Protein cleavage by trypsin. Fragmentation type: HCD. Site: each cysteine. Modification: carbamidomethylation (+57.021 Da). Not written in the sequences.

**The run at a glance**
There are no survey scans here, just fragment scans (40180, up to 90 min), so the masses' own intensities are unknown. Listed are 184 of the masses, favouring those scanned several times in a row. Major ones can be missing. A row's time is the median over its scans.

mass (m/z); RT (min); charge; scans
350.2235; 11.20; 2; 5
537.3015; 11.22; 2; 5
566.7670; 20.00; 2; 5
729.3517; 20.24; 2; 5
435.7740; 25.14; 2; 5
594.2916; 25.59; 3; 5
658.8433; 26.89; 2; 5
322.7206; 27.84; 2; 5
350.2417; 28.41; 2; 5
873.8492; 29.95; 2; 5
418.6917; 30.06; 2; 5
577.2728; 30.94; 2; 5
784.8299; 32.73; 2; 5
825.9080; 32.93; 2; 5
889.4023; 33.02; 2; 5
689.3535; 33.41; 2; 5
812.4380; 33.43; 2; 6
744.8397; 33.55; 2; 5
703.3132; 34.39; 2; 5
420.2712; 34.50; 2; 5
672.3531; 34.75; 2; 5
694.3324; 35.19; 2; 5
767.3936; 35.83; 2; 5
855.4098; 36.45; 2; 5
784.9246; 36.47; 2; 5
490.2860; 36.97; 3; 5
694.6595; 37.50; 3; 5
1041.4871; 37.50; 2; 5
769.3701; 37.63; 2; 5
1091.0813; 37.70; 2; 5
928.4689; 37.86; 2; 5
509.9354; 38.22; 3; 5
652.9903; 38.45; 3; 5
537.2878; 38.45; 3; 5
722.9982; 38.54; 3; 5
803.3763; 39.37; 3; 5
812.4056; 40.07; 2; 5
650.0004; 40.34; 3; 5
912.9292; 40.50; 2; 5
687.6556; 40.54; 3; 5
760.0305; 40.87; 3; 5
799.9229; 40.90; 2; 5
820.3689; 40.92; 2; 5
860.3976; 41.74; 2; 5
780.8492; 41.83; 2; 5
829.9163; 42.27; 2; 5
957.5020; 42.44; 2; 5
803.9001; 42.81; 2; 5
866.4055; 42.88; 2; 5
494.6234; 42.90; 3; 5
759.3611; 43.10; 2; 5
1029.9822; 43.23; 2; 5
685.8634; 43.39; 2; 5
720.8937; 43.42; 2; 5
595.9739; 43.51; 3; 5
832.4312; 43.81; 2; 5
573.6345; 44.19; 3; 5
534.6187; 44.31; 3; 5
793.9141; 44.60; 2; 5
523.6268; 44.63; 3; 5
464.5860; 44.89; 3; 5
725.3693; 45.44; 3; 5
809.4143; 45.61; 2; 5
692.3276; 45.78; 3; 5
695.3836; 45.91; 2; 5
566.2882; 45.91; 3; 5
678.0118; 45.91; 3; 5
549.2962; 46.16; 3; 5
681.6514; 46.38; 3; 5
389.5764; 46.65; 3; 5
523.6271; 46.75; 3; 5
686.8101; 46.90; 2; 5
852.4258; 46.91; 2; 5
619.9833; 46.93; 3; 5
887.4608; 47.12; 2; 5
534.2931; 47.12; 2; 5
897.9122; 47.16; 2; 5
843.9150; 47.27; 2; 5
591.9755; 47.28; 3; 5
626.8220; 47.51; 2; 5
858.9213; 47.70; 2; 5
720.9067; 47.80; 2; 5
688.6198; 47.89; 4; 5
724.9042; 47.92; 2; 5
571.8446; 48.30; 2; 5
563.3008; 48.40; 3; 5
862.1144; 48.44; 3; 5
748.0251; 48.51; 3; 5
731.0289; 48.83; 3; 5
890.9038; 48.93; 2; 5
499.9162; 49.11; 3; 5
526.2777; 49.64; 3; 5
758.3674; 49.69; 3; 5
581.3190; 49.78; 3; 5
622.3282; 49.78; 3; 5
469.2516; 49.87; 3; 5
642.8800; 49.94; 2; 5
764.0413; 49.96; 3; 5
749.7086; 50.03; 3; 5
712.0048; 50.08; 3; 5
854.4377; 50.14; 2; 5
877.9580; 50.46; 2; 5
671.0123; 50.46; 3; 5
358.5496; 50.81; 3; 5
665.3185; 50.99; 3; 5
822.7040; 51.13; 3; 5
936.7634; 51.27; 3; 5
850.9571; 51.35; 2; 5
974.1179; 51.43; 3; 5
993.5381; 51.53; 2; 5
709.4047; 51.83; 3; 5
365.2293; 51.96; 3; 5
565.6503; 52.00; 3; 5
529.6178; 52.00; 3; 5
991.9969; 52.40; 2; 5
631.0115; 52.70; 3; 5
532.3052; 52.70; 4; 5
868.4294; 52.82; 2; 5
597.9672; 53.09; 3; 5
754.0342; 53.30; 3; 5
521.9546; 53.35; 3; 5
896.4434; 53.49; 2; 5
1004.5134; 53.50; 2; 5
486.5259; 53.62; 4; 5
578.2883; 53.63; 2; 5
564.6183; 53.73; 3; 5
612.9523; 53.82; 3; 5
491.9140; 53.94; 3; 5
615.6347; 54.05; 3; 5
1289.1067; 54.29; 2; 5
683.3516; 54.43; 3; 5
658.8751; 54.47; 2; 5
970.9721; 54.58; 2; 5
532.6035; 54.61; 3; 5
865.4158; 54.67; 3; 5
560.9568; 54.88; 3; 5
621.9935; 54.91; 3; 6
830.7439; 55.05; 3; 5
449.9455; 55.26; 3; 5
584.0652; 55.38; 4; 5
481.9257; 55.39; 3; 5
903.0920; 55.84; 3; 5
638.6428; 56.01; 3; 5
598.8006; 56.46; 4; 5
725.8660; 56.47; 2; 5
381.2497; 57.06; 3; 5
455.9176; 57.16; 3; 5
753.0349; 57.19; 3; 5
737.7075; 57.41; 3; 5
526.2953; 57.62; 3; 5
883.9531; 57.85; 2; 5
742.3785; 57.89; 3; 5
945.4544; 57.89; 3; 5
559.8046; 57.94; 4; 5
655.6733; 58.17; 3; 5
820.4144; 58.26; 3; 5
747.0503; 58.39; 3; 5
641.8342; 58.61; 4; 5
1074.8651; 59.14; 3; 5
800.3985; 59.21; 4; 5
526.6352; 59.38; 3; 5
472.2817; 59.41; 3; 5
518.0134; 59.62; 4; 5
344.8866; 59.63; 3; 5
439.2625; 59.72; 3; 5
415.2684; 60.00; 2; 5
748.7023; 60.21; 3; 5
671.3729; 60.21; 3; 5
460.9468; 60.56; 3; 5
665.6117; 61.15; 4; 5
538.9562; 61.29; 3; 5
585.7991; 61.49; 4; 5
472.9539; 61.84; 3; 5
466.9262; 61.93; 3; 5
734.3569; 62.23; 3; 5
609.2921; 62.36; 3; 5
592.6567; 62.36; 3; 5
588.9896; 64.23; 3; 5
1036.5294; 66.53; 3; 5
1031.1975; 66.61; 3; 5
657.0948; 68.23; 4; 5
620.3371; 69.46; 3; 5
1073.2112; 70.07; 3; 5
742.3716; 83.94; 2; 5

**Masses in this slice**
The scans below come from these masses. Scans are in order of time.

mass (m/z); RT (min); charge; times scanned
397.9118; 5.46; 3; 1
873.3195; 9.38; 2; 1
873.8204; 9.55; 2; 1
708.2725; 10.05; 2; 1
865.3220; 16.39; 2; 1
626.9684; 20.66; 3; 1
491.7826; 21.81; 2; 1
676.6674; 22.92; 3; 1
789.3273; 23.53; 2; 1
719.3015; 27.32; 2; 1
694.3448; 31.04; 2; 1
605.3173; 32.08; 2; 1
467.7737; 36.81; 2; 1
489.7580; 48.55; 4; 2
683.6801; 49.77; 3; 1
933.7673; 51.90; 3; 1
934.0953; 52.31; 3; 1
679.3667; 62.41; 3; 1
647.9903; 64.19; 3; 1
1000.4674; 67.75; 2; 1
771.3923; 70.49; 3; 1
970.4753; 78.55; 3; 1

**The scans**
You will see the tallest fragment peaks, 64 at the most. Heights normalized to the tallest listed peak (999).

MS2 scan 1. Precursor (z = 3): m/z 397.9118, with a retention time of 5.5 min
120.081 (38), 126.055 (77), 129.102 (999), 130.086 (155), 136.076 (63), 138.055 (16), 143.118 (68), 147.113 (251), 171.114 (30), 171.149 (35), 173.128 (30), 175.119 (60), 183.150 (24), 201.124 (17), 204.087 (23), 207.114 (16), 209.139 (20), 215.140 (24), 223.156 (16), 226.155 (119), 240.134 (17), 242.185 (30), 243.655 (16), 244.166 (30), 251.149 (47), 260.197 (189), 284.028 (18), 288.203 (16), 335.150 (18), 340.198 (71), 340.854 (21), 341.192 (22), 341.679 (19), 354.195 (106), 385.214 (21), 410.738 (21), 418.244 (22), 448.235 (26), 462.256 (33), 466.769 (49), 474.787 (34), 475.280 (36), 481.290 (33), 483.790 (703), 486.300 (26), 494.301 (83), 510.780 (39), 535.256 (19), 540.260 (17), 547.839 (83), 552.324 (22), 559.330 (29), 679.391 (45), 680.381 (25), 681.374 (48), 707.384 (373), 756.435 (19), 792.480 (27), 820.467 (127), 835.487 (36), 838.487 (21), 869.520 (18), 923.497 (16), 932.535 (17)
Putative IDs:
1) PKPIRNPEIK [99%]
Fragment annotation: y(1)-H2O = 129.102, y(8) 2+ = 483.790, internal PIRNPE = 707.384, y(1) = 147.113, y(2) = 260.197, y(1)-NH3 = 130.086, b(2) = 226.155, y(9) 2+ = 547.839, b(8) 2+ = 466.769, y(8)-NH3 2+ = 475.280, y(8)-H2O 2+ = 474.787, internal PIRN = 481.290, y(2)-H2O = 242.185, y(6) = 756.435, y(7) = 869.520, b(8) = 932.535

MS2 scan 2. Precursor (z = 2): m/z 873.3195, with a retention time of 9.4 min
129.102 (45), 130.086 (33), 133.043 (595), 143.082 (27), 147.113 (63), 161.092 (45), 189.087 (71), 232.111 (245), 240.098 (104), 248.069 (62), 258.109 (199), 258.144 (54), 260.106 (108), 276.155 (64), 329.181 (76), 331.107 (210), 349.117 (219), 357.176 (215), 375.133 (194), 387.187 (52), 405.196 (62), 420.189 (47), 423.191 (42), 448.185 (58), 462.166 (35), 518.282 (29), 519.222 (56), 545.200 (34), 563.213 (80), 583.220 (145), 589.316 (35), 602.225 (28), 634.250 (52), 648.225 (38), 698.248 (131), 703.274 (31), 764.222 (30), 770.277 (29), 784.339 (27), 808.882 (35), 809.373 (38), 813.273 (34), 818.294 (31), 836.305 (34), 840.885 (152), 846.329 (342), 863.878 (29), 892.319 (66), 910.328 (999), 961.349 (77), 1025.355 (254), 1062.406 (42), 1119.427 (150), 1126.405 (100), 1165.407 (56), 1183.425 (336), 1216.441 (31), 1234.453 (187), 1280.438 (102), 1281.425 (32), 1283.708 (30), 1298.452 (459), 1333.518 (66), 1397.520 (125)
Putative IDs:
1) TSCVN[Deamidated]GTDPDDCM[Oxidation]EK [99%]
Fragment annotation: y(7) = 910.328, imm C(cam) = 133.043, y(11) = 1298.452, y(7)-CH4SO = 846.329, y(10) = 1183.425, y(8) = 1025.355, internal CV-CO = 232.111, b(3) = 349.117, b(3)-H2O = 331.107, internal CVN[Deamidated] = 375.133, y(11)-CH4SO = 1234.453, y(10)-CH4SO = 1119.427, y(4) = 583.220, y(5) = 698.248, y(12) = 1397.520, internal CV = 260.106, y(11)-H2O = 1280.438, y(9) = 1126.405, b(5) = 563.213, b(2) = 189.087, y(7)-H2O = 892.319, y(12)-CH4SO = 1333.518, y(2) = 276.155, y(1) = 147.113, internal SC = 248.069, b(4) = 448.185, y(10)-H2O = 1165.407, y(4)-CH4SO = 519.222, y(2)-H2O = 258.144, y(5)-CH4SO = 634.250, a(4) = 420.189, a(2) = 161.092, y(1)-H2O = 129.102, y(3) = 423.191, y(9)-CH4SO = 1062.406, internal SCVN[Deamidated] = 462.166, y(6) = 813.273, b(5)-H2O = 545.200, b(8) = 836.305, y(1)-NH3 = 130.086, y(11)-NH3 = 1281.425, b(8)-H2O = 818.294, b(7)-H2O = 703.274, internal PDDCM[Oxidation]E = 764.222, y(13)-H2O 2+ = 770.277, b(6)-H2O = 602.225

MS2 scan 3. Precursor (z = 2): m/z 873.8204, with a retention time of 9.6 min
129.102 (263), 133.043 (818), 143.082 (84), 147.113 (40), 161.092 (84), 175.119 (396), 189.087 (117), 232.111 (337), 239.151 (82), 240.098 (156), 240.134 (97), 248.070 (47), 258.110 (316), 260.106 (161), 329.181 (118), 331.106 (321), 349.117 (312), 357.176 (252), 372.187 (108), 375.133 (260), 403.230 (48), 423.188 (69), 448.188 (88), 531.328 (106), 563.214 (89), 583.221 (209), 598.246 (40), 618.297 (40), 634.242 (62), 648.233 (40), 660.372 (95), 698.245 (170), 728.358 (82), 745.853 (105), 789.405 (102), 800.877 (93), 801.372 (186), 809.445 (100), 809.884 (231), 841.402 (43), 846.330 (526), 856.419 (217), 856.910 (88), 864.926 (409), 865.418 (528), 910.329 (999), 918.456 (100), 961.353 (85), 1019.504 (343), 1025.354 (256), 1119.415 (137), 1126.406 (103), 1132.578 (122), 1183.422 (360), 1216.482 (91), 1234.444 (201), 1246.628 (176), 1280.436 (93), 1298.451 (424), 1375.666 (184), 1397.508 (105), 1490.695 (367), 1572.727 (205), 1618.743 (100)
Putative IDs:
1) TSCVN[Deamidated]GTDPDDCM[Oxidation]EK as its M+1 isotope [90%]
Fragment annotation: y(7) = 910.329, imm C(cam) = 133.043, y(7)-CH4SO = 846.330, y(11) = 1298.451, y(10) = 1183.422, b(3)-H2O = 331.106, b(3) = 349.117, y(1)-H2O = 129.102, internal CVN[Deamidated] = 375.133, y(8) = 1025.354, y(4) = 583.221, y(11)-CH4SO = 1234.444, y(5) = 698.245, b(2) = 189.087, y(12) = 1397.508, y(9) = 1126.406, y(11)-H2O = 1280.436, b(5) = 563.214, b(4) = 448.188, y(8)-CH4SO = 961.353, a(2) = 161.092, y(3) = 423.188, y(1) = 147.113

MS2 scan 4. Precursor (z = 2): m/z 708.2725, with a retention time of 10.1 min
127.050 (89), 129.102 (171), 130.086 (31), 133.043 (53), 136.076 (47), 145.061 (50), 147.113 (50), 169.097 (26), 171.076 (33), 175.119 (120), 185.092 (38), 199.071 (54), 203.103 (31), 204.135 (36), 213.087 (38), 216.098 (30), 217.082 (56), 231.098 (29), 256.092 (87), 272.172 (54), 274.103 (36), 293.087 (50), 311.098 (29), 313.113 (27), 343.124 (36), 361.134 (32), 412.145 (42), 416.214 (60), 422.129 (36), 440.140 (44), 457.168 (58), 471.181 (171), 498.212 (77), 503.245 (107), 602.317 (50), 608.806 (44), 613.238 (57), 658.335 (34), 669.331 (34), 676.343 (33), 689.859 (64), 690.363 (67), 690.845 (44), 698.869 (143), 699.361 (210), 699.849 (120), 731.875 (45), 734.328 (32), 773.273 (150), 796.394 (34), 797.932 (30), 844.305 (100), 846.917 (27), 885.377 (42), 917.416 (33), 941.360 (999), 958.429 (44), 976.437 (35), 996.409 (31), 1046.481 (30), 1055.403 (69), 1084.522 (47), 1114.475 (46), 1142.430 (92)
Putative IDs:
1) GSESNPACDYCR [99%]
Fragment annotation: y(7) = 941.360, y(7) 2+ = 471.181, y(5) = 773.273, y(1) = 175.119, y(6) = 844.305, y(9) = 1142.430, b(2)-H2O = 127.050, b(3)-H2O = 256.092, y(3) = 498.212, y(8) = 1055.403, b(5)-H2O = 457.168, y(4) = 613.238, internal SE = 217.082, internal SE-H2O = 199.071, imm C(cam) = 133.043, b(2) = 145.061, imm Y = 136.076, b(3) = 274.103, b(4)-H2O = 343.124, b(4) = 361.134, internal PA = 169.097

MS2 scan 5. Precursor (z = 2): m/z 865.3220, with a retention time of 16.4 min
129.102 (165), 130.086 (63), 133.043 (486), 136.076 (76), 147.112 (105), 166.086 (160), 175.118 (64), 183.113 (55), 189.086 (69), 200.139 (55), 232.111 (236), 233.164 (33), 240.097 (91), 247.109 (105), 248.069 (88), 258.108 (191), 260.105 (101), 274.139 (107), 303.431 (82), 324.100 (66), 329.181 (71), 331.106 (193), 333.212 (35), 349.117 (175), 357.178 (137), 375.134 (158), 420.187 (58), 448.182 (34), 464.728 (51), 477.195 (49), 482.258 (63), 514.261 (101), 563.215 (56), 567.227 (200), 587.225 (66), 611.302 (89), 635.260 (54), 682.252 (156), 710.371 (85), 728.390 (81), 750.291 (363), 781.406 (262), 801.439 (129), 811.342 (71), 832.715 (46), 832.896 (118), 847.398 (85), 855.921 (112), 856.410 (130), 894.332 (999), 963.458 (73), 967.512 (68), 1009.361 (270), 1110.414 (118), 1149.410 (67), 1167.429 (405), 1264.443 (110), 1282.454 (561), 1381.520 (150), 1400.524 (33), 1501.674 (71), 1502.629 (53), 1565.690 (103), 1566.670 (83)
Relative to scan 2, this peptide measures about 15.99 Da lighter. Recurring here: scan 2's b(2), b(3), b(4), b(5) and y(1). Shifted by that mass: that scan's y(4) to 567.227, y(5) to 682.252, y(7) to 894.332, y(8) to 1009.361, y(9) to 1110.414.
Putative IDs:
1) TSCVN[Deamidated]GTDPDDCMEK [99%]
Fragment annotation: y(7) = 894.332, y(11) = 1282.454, imm C(cam) = 133.043, y(10) = 1167.429, y(8) = 1009.361, internal CV-CO = 232.111, y(4) = 567.227, b(3)-H2O = 331.106, b(3) = 349.117, y(1)-H2O = 129.102, internal CVN[Deamidated] = 375.134, y(5) = 682.252, y(12) = 1381.520, y(9) = 1110.414, y(11)-H2O = 1264.443, y(1) = 147.112, internal CV = 260.105, internal SC = 248.069, b(2) = 189.086, y(10)-H2O = 1149.410, y(1)-NH3 = 130.086, a(4) = 420.187, b(5) = 563.215, b(4) = 448.182

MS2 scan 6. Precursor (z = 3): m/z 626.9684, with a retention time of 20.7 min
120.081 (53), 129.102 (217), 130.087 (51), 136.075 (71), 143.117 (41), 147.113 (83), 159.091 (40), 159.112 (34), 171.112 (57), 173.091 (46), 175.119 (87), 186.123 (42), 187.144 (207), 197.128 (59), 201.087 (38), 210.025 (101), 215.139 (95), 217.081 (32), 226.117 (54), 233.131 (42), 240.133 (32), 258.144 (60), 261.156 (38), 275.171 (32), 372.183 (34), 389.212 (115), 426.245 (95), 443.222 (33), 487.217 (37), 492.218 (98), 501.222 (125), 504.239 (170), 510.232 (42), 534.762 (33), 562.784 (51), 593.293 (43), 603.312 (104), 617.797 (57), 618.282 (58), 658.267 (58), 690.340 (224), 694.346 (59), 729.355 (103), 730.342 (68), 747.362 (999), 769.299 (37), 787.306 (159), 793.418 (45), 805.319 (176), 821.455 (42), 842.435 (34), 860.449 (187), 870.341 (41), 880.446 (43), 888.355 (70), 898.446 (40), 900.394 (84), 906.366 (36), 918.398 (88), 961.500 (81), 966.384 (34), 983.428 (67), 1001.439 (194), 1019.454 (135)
Putative IDs:
1) ESDKSEEITIGSVDNQK [99%]
Fragment annotation: y(7) = 747.362, y(6) = 690.340, y(1)-H2O = 129.102, internal IT-CO = 187.144, b(9)-H2O = 1001.439, y(8) = 860.449, b(7) = 805.319, y(4) = 504.239, b(7)-H2O = 787.306, b(9) = 1019.454, b(9)-H2O 2+ = 501.222, y(3) = 389.212, y(5) = 603.312, y(7)-H2O = 729.355, internal IT = 215.139, b(8) = 918.398, b(8)-H2O = 900.394, y(1) = 147.113, y(9) = 961.500, y(7)-NH3 = 730.342, y(2)-NH3 = 258.144, internal IT-H2O = 197.128, b(6)-H2O = 658.267, internal IG = 171.112, y(1)-NH3 = 130.087, b(9) 2+ = 510.232, internal IG-CO = 143.117, y(4)-NH3 = 487.217, y(3)-NH3 = 372.183, y(8)-H2O = 842.435, y(2) = 275.171, b(2) = 217.081

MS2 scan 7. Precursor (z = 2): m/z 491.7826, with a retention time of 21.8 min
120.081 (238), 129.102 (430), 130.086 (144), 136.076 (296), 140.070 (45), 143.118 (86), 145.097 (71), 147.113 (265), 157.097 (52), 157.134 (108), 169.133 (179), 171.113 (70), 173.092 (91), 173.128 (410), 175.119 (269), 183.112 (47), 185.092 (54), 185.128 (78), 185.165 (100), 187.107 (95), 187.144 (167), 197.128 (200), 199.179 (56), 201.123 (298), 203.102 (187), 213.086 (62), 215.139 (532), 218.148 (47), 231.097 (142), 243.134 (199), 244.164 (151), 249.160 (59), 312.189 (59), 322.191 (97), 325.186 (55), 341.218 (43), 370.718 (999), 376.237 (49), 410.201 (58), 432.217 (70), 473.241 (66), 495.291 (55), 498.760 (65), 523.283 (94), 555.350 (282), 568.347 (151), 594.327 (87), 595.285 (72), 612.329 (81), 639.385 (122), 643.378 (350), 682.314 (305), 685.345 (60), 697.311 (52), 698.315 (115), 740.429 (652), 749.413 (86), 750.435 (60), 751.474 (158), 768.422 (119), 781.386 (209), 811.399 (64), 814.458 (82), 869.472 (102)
Putative IDs: unassigned

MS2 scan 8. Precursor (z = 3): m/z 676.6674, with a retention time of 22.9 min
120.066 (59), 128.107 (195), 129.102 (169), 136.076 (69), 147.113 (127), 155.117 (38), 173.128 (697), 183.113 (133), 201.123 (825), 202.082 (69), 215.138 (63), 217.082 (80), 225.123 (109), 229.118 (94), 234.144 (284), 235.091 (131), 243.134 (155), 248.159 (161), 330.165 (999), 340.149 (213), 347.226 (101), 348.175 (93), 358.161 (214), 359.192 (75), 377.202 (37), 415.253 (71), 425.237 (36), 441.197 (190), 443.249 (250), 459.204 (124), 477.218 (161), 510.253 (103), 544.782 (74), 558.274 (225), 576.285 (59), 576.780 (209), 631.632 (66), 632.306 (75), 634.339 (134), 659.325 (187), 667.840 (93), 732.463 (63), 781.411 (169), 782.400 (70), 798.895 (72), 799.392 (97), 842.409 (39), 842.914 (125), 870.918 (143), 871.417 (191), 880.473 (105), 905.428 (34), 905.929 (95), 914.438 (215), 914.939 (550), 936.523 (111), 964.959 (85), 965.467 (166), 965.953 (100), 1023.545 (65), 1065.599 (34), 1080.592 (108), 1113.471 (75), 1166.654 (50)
Putative IDs:
1) VTSGSSNNDTGKVFGSLETK [99%]
Fragment annotation: internal SLE = 330.165, b(2) = 201.123, a(2) = 173.128, y(18) 2+ = 914.438, y(17) 2+ iso1 = 871.417, y(1)-H2O = 129.102, y(7) = 781.411, y(19) 2+ iso1 = 965.467, y(2) = 248.159, y(17) 2+ = 870.918, y(6) = 634.339, b(2)-H2O = 183.113, y(1) = 147.113, y(8) = 880.473, y(15) 2+ iso1 = 799.392, y(18)-NH3 2+ = 905.929, y(19) 2+ = 964.959, y(3)-H2O = 359.192, y(15) 2+ = 798.895, y(16) 2+ = 842.409, y(3) = 377.202, y(18)-H2O 2+ = 905.428, y(10) = 1065.599

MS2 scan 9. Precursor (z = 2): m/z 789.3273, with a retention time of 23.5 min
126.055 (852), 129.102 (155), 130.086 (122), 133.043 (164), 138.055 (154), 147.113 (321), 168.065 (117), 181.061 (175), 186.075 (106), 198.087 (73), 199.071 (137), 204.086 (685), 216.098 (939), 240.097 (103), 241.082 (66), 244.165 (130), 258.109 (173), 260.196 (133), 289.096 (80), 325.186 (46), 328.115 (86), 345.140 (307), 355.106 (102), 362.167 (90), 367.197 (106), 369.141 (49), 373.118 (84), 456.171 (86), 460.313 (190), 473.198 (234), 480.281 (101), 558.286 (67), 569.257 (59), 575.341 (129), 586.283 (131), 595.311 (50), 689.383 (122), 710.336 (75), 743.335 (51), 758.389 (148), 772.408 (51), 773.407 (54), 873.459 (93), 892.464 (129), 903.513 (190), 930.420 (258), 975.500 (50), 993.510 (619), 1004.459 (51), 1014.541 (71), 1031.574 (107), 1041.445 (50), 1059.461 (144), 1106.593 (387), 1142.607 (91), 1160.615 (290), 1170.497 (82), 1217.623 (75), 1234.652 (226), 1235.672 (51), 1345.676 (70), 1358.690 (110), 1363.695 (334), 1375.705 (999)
Putative IDs:
1) ETCQEGYDDLGYK [90%]
Fragment annotation: y(1) = 147.113, y(8) = 930.420, imm C(cam) = 133.043, y(1)-H2O = 129.102, y(9) = 1059.461, y(1)-NH3 = 130.086, y(3) = 367.197, y(4) = 480.281, b(3)-H2O = 373.118, y(10)-NH3 = 1170.497, y(6) = 710.336, y(5) = 595.311, y(9)-H2O = 1041.445

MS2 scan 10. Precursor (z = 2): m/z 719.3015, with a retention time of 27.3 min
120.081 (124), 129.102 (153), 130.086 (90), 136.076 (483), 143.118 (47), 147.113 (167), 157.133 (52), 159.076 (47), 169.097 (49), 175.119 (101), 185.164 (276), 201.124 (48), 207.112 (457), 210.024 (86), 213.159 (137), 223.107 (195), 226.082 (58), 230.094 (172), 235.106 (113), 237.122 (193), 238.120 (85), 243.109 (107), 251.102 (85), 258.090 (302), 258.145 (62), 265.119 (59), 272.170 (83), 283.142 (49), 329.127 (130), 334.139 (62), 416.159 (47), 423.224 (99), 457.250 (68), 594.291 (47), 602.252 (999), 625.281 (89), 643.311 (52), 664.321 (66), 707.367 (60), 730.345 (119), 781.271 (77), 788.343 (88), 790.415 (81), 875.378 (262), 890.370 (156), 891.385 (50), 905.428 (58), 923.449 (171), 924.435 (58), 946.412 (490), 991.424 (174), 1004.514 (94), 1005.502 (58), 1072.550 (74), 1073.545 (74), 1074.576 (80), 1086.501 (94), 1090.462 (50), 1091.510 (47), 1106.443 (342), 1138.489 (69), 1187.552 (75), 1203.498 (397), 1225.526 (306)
Putative IDs:
1) AYPCASYSDFEK [99%]
Fragment annotation: y(10) 2+ = 602.252, y(8) = 946.412, imm Y = 136.076, a(2) = 207.112, y(10) = 1203.498, y(9) = 1106.443, internal PC = 258.090, y(7) = 875.378, internal SY-CO = 223.107, internal PC-CO = 230.094, y(1) = 147.113, y(1)-H2O = 129.102, internal PCA = 329.127, imm F = 120.081, b(2) = 235.106, y(3) = 423.224, y(1)-NH3 = 130.086, y(5) = 625.281, y(6) = 788.343, internal SY = 251.102, y(2)-H2O = 258.145, internal PCAS = 416.159, internal AS = 159.076
Probable second peptide in the scan: VISFTCSADANPR, 2+, precursor 719.34. Ions: y(1) = 175.119, b(2) = 213.159, y(2) = 272.170, y(4) = 457.250, y(6) = 643.311, y(7) = 730.345, y(9) = 991.424, y(10) = 1138.489, y(11) = 1225.526

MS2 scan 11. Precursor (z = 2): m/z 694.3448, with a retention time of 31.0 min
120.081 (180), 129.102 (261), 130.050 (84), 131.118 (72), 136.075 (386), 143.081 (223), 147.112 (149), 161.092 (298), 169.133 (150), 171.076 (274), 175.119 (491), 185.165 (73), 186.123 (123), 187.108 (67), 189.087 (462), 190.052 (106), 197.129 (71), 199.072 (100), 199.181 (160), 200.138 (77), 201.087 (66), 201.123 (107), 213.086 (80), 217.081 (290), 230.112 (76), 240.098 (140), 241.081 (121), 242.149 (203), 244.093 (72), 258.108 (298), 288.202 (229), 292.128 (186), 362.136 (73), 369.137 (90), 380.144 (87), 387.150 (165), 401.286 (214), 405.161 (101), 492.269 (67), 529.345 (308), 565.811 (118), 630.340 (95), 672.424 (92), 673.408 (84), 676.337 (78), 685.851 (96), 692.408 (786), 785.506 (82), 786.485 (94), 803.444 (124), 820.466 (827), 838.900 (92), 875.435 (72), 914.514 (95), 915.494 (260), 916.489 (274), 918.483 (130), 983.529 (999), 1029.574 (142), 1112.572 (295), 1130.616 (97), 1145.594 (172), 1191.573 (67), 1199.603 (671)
Putative IDs:
1) STSEYQYQLLR [99%]
Fragment annotation: y(7) = 983.529, y(6) = 820.466, y(5) = 692.408, y(9) = 1199.603, y(1) = 175.119, b(2) = 189.087, imm Y = 136.075, y(4) = 529.345, a(2) = 161.092, b(3)-H2O = 258.108, y(8) = 1112.572, internal SE = 217.081, b(2)-H2O = 171.076, y(2) = 288.202, y(3) = 401.286, internal QL = 242.149, internal YQ = 292.128, b(4)-H2O = 387.150, y(6)-NH3 = 803.444, b(4) = 405.161, internal SE-H2O = 199.072, internal SEY = 380.144, internal SEY-H2O = 362.136, y(7) 2+ = 492.269

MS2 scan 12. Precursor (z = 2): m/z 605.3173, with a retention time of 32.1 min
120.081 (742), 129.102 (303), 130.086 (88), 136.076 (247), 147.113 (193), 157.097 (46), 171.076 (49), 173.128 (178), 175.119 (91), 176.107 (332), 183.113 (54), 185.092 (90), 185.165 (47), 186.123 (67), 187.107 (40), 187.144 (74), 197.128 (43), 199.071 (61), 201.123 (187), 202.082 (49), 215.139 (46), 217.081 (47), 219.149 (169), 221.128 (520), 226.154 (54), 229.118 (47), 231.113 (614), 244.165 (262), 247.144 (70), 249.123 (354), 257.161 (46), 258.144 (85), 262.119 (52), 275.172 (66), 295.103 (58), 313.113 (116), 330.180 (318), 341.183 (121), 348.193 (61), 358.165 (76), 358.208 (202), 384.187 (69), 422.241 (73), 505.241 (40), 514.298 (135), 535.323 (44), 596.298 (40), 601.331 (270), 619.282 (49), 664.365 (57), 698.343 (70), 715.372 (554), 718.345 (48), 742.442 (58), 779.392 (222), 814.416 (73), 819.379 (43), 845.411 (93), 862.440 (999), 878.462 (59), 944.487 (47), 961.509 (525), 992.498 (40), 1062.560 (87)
Putative IDs:
1) FTVFNSGVNPK [99%]
Fragment annotation: y(8) = 862.440, imm F = 120.081, b(2)-H2O = 231.113, y(7) = 715.372, y(9) = 961.509, a(2) = 221.128, b(2) = 249.123, b(3)-H2O = 330.180, y(1)-H2O = 129.102, y(6) = 601.331, y(2) = 244.165, y(3) = 358.208, y(1) = 147.113, internal TV = 201.123, internal TV-CO = 173.128, internal VF-CO = 219.149, y(5) = 514.298, y(3)-NH3 = 341.183, y(8)-NH3 = 845.411, y(1)-NH3 = 130.086, y(10) = 1062.560, y(7)-NH3 = 698.343, internal VF = 247.144, b(3) = 348.193, y(2)-H2O = 226.154, internal TV-H2O = 183.113, internal FN = 262.119, internal NS = 202.082, y(9)-NH3 = 944.487, internal GV = 157.097

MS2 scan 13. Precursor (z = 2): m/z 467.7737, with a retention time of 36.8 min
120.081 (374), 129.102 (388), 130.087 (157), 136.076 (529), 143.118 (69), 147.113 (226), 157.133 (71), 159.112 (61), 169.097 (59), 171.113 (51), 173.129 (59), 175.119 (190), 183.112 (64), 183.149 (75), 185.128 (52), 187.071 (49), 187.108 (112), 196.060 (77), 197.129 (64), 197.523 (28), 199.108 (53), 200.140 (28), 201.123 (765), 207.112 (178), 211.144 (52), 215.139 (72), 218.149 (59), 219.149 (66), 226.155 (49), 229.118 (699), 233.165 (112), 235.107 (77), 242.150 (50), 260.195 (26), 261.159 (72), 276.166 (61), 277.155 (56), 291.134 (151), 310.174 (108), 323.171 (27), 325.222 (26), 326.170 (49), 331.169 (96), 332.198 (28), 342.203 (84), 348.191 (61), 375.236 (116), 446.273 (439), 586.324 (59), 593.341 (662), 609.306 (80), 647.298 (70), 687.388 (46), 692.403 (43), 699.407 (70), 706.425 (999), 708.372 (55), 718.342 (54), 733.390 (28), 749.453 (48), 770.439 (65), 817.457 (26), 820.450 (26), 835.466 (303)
Putative IDs:
1) VELFAVTR [99%]
Fragment annotation: y(6) = 706.425, a(2) = 201.123, b(2) = 229.118, y(5) = 593.341, y(4) = 446.273, imm F = 120.081, y(7) = 835.466, y(1) = 175.119, y(3) = 375.236, internal LF-CO = 233.165, b(3) = 342.203, internal LF = 261.159, internal AV-CO = 143.118, y(2) = 276.166, internal AV = 171.113, internal LFA = 332.198, y(7)-H2O = 817.457

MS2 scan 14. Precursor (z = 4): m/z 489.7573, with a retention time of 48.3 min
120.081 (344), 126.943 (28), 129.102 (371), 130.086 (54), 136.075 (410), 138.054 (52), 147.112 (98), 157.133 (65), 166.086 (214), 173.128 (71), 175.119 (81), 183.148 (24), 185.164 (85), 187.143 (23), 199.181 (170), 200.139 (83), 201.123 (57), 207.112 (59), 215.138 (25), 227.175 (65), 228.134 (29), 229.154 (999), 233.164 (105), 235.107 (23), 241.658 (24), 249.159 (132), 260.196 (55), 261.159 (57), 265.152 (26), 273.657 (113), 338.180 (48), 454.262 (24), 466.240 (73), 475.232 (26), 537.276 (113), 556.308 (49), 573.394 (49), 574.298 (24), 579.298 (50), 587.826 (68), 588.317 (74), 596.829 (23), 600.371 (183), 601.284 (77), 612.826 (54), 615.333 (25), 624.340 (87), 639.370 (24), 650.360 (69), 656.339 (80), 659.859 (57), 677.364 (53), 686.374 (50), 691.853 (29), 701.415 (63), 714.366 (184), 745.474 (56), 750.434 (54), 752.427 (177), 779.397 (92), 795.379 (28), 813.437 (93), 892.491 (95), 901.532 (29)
Putative IDs:
1) AM[Oxidation]KQVAGSM[Oxidation]KLELAQYR [99%]
Fragment annotation: imm Y = 136.075, y(4) = 537.276, y(7) = 892.491, y(6) = 779.397, y(11)-CH4SO 2+ = 624.340, y(1) = 175.119, y(11) 2+ = 656.339, y(3) = 466.240, y(5) = 650.360, y(12)-CH4SO 2+ = 659.859, y(2) = 338.180, y(12) 2+ = 691.853, b(4) = 475.232, b(5) = 574.298

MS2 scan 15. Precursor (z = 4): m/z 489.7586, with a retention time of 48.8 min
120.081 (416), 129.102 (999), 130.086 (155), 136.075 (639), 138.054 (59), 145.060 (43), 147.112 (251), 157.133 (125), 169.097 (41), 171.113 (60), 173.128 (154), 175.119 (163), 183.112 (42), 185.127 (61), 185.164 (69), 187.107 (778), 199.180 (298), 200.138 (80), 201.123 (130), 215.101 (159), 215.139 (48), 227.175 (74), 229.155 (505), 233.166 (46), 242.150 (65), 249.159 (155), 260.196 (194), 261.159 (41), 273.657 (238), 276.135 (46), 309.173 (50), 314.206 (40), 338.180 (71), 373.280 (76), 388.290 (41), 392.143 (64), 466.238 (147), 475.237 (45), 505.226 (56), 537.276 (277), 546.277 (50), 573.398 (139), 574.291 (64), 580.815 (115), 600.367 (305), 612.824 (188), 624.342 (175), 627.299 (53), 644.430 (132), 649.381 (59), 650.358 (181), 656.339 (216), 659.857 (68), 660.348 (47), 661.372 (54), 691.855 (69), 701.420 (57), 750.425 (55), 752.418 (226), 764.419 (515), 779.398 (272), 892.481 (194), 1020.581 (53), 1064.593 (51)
Same precursor as scan 14 and at about the same time. Recurring here: that scan's y(2), y(3), y(4), y(5), y(6), y(7), y(11) 2+ and y(12) 2+.
Putative IDs:
1) AM[Oxidation]KQVAGSM[Oxidation]KLELAQYR [98%]
Fragment annotation: imm Y = 136.075, y(4) = 537.276, y(6) = 779.398, y(11) 2+ = 656.339, y(7) = 892.481, y(5) = 650.358, y(1) = 175.119, y(3) = 466.238, y(2) = 338.180, y(12) 2+ = 691.855, y(12)-CH4SO 2+ = 659.857, b(5) = 574.291, y(8) = 1020.581, b(4) = 475.237
Probable second peptide in the scan: YLQYSITPDKIK, 3+, precursor 490.27. Ions: y(1) = 147.112, y(2) = 260.196, y(3) = 388.290, y(5) = 600.367, y(6) = 701.420, y(9) = 1064.593

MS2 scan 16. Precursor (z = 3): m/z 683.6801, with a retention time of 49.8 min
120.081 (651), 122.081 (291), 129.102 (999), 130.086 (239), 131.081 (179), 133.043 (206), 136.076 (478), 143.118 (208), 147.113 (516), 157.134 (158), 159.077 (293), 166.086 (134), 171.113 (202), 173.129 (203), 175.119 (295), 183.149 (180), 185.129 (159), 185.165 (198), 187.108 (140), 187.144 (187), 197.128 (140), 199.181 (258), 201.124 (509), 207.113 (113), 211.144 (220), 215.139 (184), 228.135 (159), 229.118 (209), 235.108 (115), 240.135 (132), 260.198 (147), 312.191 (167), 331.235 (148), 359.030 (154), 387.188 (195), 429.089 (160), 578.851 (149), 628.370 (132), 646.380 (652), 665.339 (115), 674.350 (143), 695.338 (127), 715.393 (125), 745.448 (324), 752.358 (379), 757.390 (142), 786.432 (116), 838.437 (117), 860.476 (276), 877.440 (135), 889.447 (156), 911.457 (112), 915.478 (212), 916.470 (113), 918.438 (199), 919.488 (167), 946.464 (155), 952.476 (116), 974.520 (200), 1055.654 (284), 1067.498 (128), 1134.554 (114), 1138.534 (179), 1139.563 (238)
Putative IDs:
1) ASLDKLSAECNDVSDIAIK [99%]
Fragment annotation: y(1)-H2O = 129.102, y(6) = 646.380, y(1) = 147.113, y(7) = 745.448, b(2) = 159.077, y(8) = 860.476, y(1)-NH3 = 130.086, b(9) = 915.478, imm C(cam) = 133.043, y(9) = 974.520, b(4) = 387.188, a(2) = 131.081, y(16) 2+ = 889.447, y(3) = 331.235, y(2) = 260.198, b(6) = 628.370, b(7) = 715.393, b(8) = 786.432, y(10) = 1134.554

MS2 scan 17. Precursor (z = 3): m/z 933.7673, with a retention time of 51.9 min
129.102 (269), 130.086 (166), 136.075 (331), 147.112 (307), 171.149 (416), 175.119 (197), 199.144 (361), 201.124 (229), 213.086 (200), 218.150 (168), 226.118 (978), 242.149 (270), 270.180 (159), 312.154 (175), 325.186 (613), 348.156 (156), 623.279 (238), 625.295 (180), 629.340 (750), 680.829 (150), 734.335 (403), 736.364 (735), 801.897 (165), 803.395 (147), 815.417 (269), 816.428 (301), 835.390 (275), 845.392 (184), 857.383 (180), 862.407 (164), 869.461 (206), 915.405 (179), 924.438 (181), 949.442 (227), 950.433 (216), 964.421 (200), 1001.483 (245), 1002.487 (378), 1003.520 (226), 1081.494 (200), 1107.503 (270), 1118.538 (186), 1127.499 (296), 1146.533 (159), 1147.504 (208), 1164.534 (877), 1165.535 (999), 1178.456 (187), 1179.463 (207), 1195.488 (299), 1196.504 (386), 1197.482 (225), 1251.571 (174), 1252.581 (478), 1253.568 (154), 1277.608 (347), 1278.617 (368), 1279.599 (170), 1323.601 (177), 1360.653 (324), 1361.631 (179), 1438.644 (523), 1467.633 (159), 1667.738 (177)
Putative IDs:
1) SRYSELPGIDNQPDVYETPDVM[Oxidation]EK as its M+1 isotope [90%]
Fragment annotation: b(6) = 736.364, y(12) = 1438.644, y(6) = 734.335, imm Y = 136.075, b(12) = 1360.653, y(1) = 147.112, y(9) = 1127.499, y(7) = 835.390, b(7)-H2O = 815.417, y(1)-H2O = 129.102, b(5) = 623.279, b(9) = 1003.520, y(8) = 964.421, b(19) 2+ = 1081.494, b(10) = 1118.538, internal PGIDNQ = 625.295, y(11)-H2O = 1323.601, internal PDV = 312.154, y(1)-NH3 = 130.086, b(22)-NH3 2+ = 1253.568, b(12) 2+ = 680.829

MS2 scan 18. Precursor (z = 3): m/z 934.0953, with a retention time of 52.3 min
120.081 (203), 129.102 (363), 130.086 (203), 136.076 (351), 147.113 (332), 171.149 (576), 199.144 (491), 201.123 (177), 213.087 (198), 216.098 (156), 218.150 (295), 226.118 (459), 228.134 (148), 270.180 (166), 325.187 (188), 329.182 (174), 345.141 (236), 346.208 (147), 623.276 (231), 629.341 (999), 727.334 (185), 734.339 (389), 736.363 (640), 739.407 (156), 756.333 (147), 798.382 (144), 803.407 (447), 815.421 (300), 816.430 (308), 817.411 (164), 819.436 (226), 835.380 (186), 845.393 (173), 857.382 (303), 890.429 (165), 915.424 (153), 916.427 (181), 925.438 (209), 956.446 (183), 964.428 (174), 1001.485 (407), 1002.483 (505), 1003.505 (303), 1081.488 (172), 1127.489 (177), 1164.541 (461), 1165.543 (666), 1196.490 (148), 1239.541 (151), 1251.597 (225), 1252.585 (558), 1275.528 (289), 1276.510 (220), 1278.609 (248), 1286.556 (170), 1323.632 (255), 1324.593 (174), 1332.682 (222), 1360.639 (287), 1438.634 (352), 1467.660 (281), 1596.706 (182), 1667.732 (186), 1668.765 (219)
Putative IDs:
1) SRYSELPGIDNQPDVYETPDVM[Oxidation]EK as its M+2 isotope [40%]
2) SRYSELPGIDN[Deamidated]QPDVYETPDVM[Oxidation]EK as its M+1 isotope [40%]
3) SRYSELPGIDNQ[Deamidated]PDVYETPDVM[Oxidation]EK as its M+1 isotope [10%]
Either deamidation, or the instrument picked a heavier isotope.
Fragment annotation for the first candidate: b(6) = 736.363, y(6) = 734.339, y(1)-H2O = 129.102, y(12) = 1438.634, imm Y = 136.076, y(1) = 147.113, b(7)-H2O iso1 = 816.430, b(9) = 1003.505, b(7)-H2O = 815.421, b(12) = 1360.639, b(5) = 623.276, y(1)-NH3 = 130.086, y(7) = 835.380, y(9) = 1127.489, y(8) = 964.428, b(19) 2+ = 1081.488, b(8) = 890.429

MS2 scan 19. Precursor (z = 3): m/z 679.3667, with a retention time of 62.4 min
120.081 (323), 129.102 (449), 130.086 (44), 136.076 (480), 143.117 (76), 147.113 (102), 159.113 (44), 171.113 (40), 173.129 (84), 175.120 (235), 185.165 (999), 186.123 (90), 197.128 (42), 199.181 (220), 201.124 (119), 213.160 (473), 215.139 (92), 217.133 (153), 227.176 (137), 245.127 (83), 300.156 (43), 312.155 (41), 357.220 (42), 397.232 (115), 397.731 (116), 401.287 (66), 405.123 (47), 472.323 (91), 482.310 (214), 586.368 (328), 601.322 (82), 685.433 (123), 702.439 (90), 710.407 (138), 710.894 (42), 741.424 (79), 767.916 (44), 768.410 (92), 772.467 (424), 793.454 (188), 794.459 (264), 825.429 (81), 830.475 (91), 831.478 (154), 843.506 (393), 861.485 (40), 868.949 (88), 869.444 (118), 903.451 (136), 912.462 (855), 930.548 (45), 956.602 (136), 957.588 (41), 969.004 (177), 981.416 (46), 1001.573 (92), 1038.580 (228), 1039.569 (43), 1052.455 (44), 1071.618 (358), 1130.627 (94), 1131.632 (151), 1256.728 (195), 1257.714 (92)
Putative IDs:
1) VLSSDDYGKDLASVNALLR [90%]
Fragment annotation: a(2) = 185.165, y(17) 2+ = 912.462, imm Y = 136.076, b(2) = 213.160, y(7) = 772.467, y(8) = 843.506, y(10) = 1071.618, y(5) = 586.368, y(1) = 175.120, internal LL-CO = 199.181, y(12) = 1256.728, y(18) 2+ = 969.004, y(13) 2+ = 710.407, internal LL = 227.176, y(17)-H2O 2+ = 903.451, y(9) = 956.602, y(6) = 685.433, internal LS = 201.124, y(16) 2+ iso1 = 869.444, y(4) = 472.323, internal GK = 186.123, y(16) 2+ = 868.949, internal LS-CO = 173.129, y(15) 2+ = 825.429, y(3) = 401.287, internal SSDD = 405.123, y(14) 2+ = 767.916, internal DLA = 300.156

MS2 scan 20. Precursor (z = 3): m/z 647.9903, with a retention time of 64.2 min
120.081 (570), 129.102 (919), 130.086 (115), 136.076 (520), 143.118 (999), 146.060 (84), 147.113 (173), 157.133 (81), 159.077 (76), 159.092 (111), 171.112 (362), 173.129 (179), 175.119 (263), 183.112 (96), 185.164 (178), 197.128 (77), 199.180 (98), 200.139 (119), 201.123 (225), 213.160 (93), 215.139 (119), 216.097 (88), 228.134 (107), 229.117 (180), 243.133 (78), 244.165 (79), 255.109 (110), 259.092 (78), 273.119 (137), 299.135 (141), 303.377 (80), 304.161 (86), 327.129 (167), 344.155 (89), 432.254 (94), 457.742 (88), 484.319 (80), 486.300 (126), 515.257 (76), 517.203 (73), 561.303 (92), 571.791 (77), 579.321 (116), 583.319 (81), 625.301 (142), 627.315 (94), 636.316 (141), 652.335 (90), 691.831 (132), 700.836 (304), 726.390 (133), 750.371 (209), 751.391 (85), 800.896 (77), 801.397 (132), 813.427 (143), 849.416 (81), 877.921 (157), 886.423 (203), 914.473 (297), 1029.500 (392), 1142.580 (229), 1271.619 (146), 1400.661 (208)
Putative IDs:
1) GLGNTVEEIDTSFFKER [99%]
Fragment annotation: a(2) = 143.118, imm F = 120.081, y(8) = 1029.500, b(2) = 171.112, y(11) 2+ = 700.836, y(7) = 914.473, y(1) = 175.119, y(9) = 1142.580, internal TV = 201.123, y(12) 2+ = 750.371, y(11) = 1400.661, y(15) 2+ = 886.423, internal VE = 229.117, internal TV-CO = 173.129, y(15)-NH3 2+ = 877.921, y(10) = 1271.619, y(6) = 813.427, y(10) 2+ = 636.316, internal GNT = 273.119, y(5) = 726.390, y(13) 2+ iso1 = 801.397, y(11)-H2O 2+ = 691.831, internal EI-CO = 215.139, a(3) = 200.139, y(4) = 579.321, internal GNT-H2O = 255.109, b(3) = 228.134, internal TV-H2O = 183.112, y(10)-H2O 2+ = 627.315, y(3) = 432.254, internal NT = 216.097, y(7) 2+ = 457.742, y(2) = 304.161, internal EE = 259.092, internal EI = 243.133, y(9) 2+ = 571.791, y(13) 2+ = 800.896, y(8) 2+ = 515.257

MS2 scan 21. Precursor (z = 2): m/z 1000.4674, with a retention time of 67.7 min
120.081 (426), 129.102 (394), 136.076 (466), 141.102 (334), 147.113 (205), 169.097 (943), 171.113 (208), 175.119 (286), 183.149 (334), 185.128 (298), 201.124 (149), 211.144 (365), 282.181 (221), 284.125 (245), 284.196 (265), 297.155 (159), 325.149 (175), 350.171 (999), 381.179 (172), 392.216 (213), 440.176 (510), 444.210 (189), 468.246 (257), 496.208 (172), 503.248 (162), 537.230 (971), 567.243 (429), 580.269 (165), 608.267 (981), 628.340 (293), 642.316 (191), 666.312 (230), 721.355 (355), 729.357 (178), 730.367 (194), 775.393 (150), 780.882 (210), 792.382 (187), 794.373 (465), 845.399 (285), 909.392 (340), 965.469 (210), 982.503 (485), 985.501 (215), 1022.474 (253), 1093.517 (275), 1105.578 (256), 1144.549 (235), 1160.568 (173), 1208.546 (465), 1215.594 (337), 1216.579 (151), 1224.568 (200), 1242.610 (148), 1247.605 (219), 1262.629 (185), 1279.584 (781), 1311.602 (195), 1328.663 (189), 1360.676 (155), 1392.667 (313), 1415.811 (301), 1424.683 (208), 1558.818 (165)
Putative IDs:
1) [Gln->pyro-Glu]-QNVDPALADALDGAVADM[Oxidation]SK [99%]
Fragment annotation: b(6) = 608.267, b(5) = 537.230, y(13) = 1279.584, b(4) = 440.176, y(12) = 1208.546, y(8) = 794.373, y(5) = 567.243, y(1)-H2O = 129.102, b(7) = 721.355, y(9) = 909.392, y(14) = 1392.667, y(9)-CH4SO = 845.399, y(11) = 1093.517, internal PALAD = 468.246, y(10) = 1022.474, internal DPA = 284.125, y(12)-CH4SO = 1144.549, y(6) = 666.312, internal PAL = 282.181, y(16) 2+ = 780.882, y(1) = 147.113, y(8)-CH4SO = 730.367, y(14)-CH4SO = 1328.663, b(8) = 792.382, b(3) = 325.149, y(3) = 381.179, y(4) = 496.208, a(6) = 580.269, y(5)-CH4SO = 503.248, a(3) = 297.155

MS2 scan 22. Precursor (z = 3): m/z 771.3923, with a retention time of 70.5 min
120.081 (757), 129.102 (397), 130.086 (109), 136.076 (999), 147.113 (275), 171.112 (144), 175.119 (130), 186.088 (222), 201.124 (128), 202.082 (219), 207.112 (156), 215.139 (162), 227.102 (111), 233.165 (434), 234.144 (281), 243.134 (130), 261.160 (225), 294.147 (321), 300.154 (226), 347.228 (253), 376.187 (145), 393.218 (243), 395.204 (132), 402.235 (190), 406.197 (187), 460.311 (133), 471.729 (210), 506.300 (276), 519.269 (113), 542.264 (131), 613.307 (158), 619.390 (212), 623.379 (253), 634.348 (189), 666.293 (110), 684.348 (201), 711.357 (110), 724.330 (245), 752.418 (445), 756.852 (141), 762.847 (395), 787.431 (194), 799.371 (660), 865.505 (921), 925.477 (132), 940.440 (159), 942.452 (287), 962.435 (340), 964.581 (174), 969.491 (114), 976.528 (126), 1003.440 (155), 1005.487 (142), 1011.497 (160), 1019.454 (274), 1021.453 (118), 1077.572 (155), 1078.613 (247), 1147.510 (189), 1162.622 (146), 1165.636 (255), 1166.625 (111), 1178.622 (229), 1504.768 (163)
Putative IDs:
1) SGIHFAADYGQSNVIEYLISK [99%]
Fragment annotation: imm Y = 136.076, y(7) = 865.505, imm F = 120.081, b(8) = 799.371, y(6) = 752.418, y(1)-H2O = 129.102, b(9) = 962.435, y(2) = 234.144, y(1) = 147.113, b(10) = 1019.454, y(10) = 1165.636, y(3) = 347.228, y(5) = 623.379, y(9) = 1078.613, b(14) 2+ = 724.330, internal GQ = 186.088, internal SN = 202.082, b(7) = 684.348, b(11) = 1147.510, internal IEY = 406.197, internal IE-CO = 215.139, b(6) = 613.307, internal GI = 171.112, y(4) = 460.311, b(4) = 395.204, b(5) = 542.264, internal IE = 243.134, internal IS = 201.124, y(1)-NH3 = 130.086

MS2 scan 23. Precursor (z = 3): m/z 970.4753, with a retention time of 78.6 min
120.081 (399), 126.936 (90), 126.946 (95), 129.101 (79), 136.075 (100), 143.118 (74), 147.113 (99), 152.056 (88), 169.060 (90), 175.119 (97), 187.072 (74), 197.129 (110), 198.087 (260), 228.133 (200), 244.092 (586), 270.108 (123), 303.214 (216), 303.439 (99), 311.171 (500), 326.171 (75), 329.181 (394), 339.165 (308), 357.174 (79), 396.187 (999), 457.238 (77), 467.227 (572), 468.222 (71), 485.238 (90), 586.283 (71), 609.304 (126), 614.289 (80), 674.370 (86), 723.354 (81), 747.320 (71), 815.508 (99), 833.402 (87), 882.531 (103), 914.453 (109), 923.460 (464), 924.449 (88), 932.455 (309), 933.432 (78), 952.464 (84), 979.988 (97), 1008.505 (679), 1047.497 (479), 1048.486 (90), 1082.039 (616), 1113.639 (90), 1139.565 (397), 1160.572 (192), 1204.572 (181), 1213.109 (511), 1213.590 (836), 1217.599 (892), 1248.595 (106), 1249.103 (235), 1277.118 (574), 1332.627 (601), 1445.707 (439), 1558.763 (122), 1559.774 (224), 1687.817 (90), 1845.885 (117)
Putative IDs:
1) EGGLGAFDFGLGTELLDGIDEEELERK [99%]
Fragment annotation: b(5)-H2O = 396.187, y(10) = 1217.599, y(18) 2+ = 1008.505, y(19) 2+ = 1082.039, y(11) = 1332.627, b(3) = 244.092, y(23) 2+ = 1277.118, b(6)-H2O = 467.227, y(21) 2+ = 1213.109, y(8) = 1047.497, y(16) 2+ = 923.460, y(12) = 1445.707, imm F = 120.081, y(20) 2+ = 1139.565, y(5)-NH3 2+ = 329.181, y(7) = 932.455, b(4)-H2O = 339.165, y(22) 2+ iso1 = 1249.103, b(16)-H2O = 1559.774, y(2) = 303.214, internal GGL = 228.133, y(9) = 1160.572, b(13)-H2O = 1204.572, y(10) 2+ = 609.304, y(16) = 1845.885, y(7)-H2O = 914.453, y(22) 2+ = 1248.595, y(1) = 147.113, y(17) 2+ = 979.988, y(14) = 1687.817, b(6) = 485.238, b(2)-H2O = 169.060, y(5) = 674.370, y(12) 2+ = 723.354, b(7)-H2O = 614.289, y(1)-H2O = 129.101, b(4) = 357.174, a(6) = 457.238, b(2) = 187.072, b(8) = 747.320

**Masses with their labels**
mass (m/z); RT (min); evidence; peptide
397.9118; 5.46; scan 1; PKPIRNPEIK
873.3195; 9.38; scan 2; TSCVN[Deamidated]GTDPDDCM[Oxidation]EK
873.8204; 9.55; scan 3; TSCVN[Deamidated]GTDPDDCM[Oxidation]EK as its M+1 isotope
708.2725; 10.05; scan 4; GSESNPACDYCR
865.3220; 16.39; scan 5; TSCVN[Deamidated]GTDPDDCMEK
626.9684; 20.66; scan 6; ESDKSEEITIGSVDNQK
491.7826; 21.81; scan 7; unknown
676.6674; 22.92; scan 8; VTSGSSNNDTGKVFGSLETK
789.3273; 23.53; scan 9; ETCQEGYDDLGYK
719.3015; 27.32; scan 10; AYPCASYSDFEK
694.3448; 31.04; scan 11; STSEYQYQLLR
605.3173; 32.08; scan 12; FTVFNSGVNPK
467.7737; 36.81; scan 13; VELFAVTR
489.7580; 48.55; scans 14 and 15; AM[Oxidation]KQVAGSM[Oxidation]KLELAQYR
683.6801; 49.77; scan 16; ASLDKLSAECNDVSDIAIK
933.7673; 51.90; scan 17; SRYSELPGIDNQPDVYETPDVM[Oxidation]EK as its M+1 isotope
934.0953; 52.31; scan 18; SRYSELPGIDNQPDVYETPDVM[Oxidation]EK as its M+2 isotope (uncertain)
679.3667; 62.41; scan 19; VLSSDDYGKDLASVNALLR
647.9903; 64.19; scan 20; GLGNTVEEIDTSFFKER
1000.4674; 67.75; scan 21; [Gln->pyro-Glu]-QNVDPALADALDGAVADM[Oxidation]SK
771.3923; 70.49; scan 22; SGIHFAADYGQSNVIEYLISK
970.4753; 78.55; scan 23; EGGLGAFDFGLGTELLDGIDEEELERK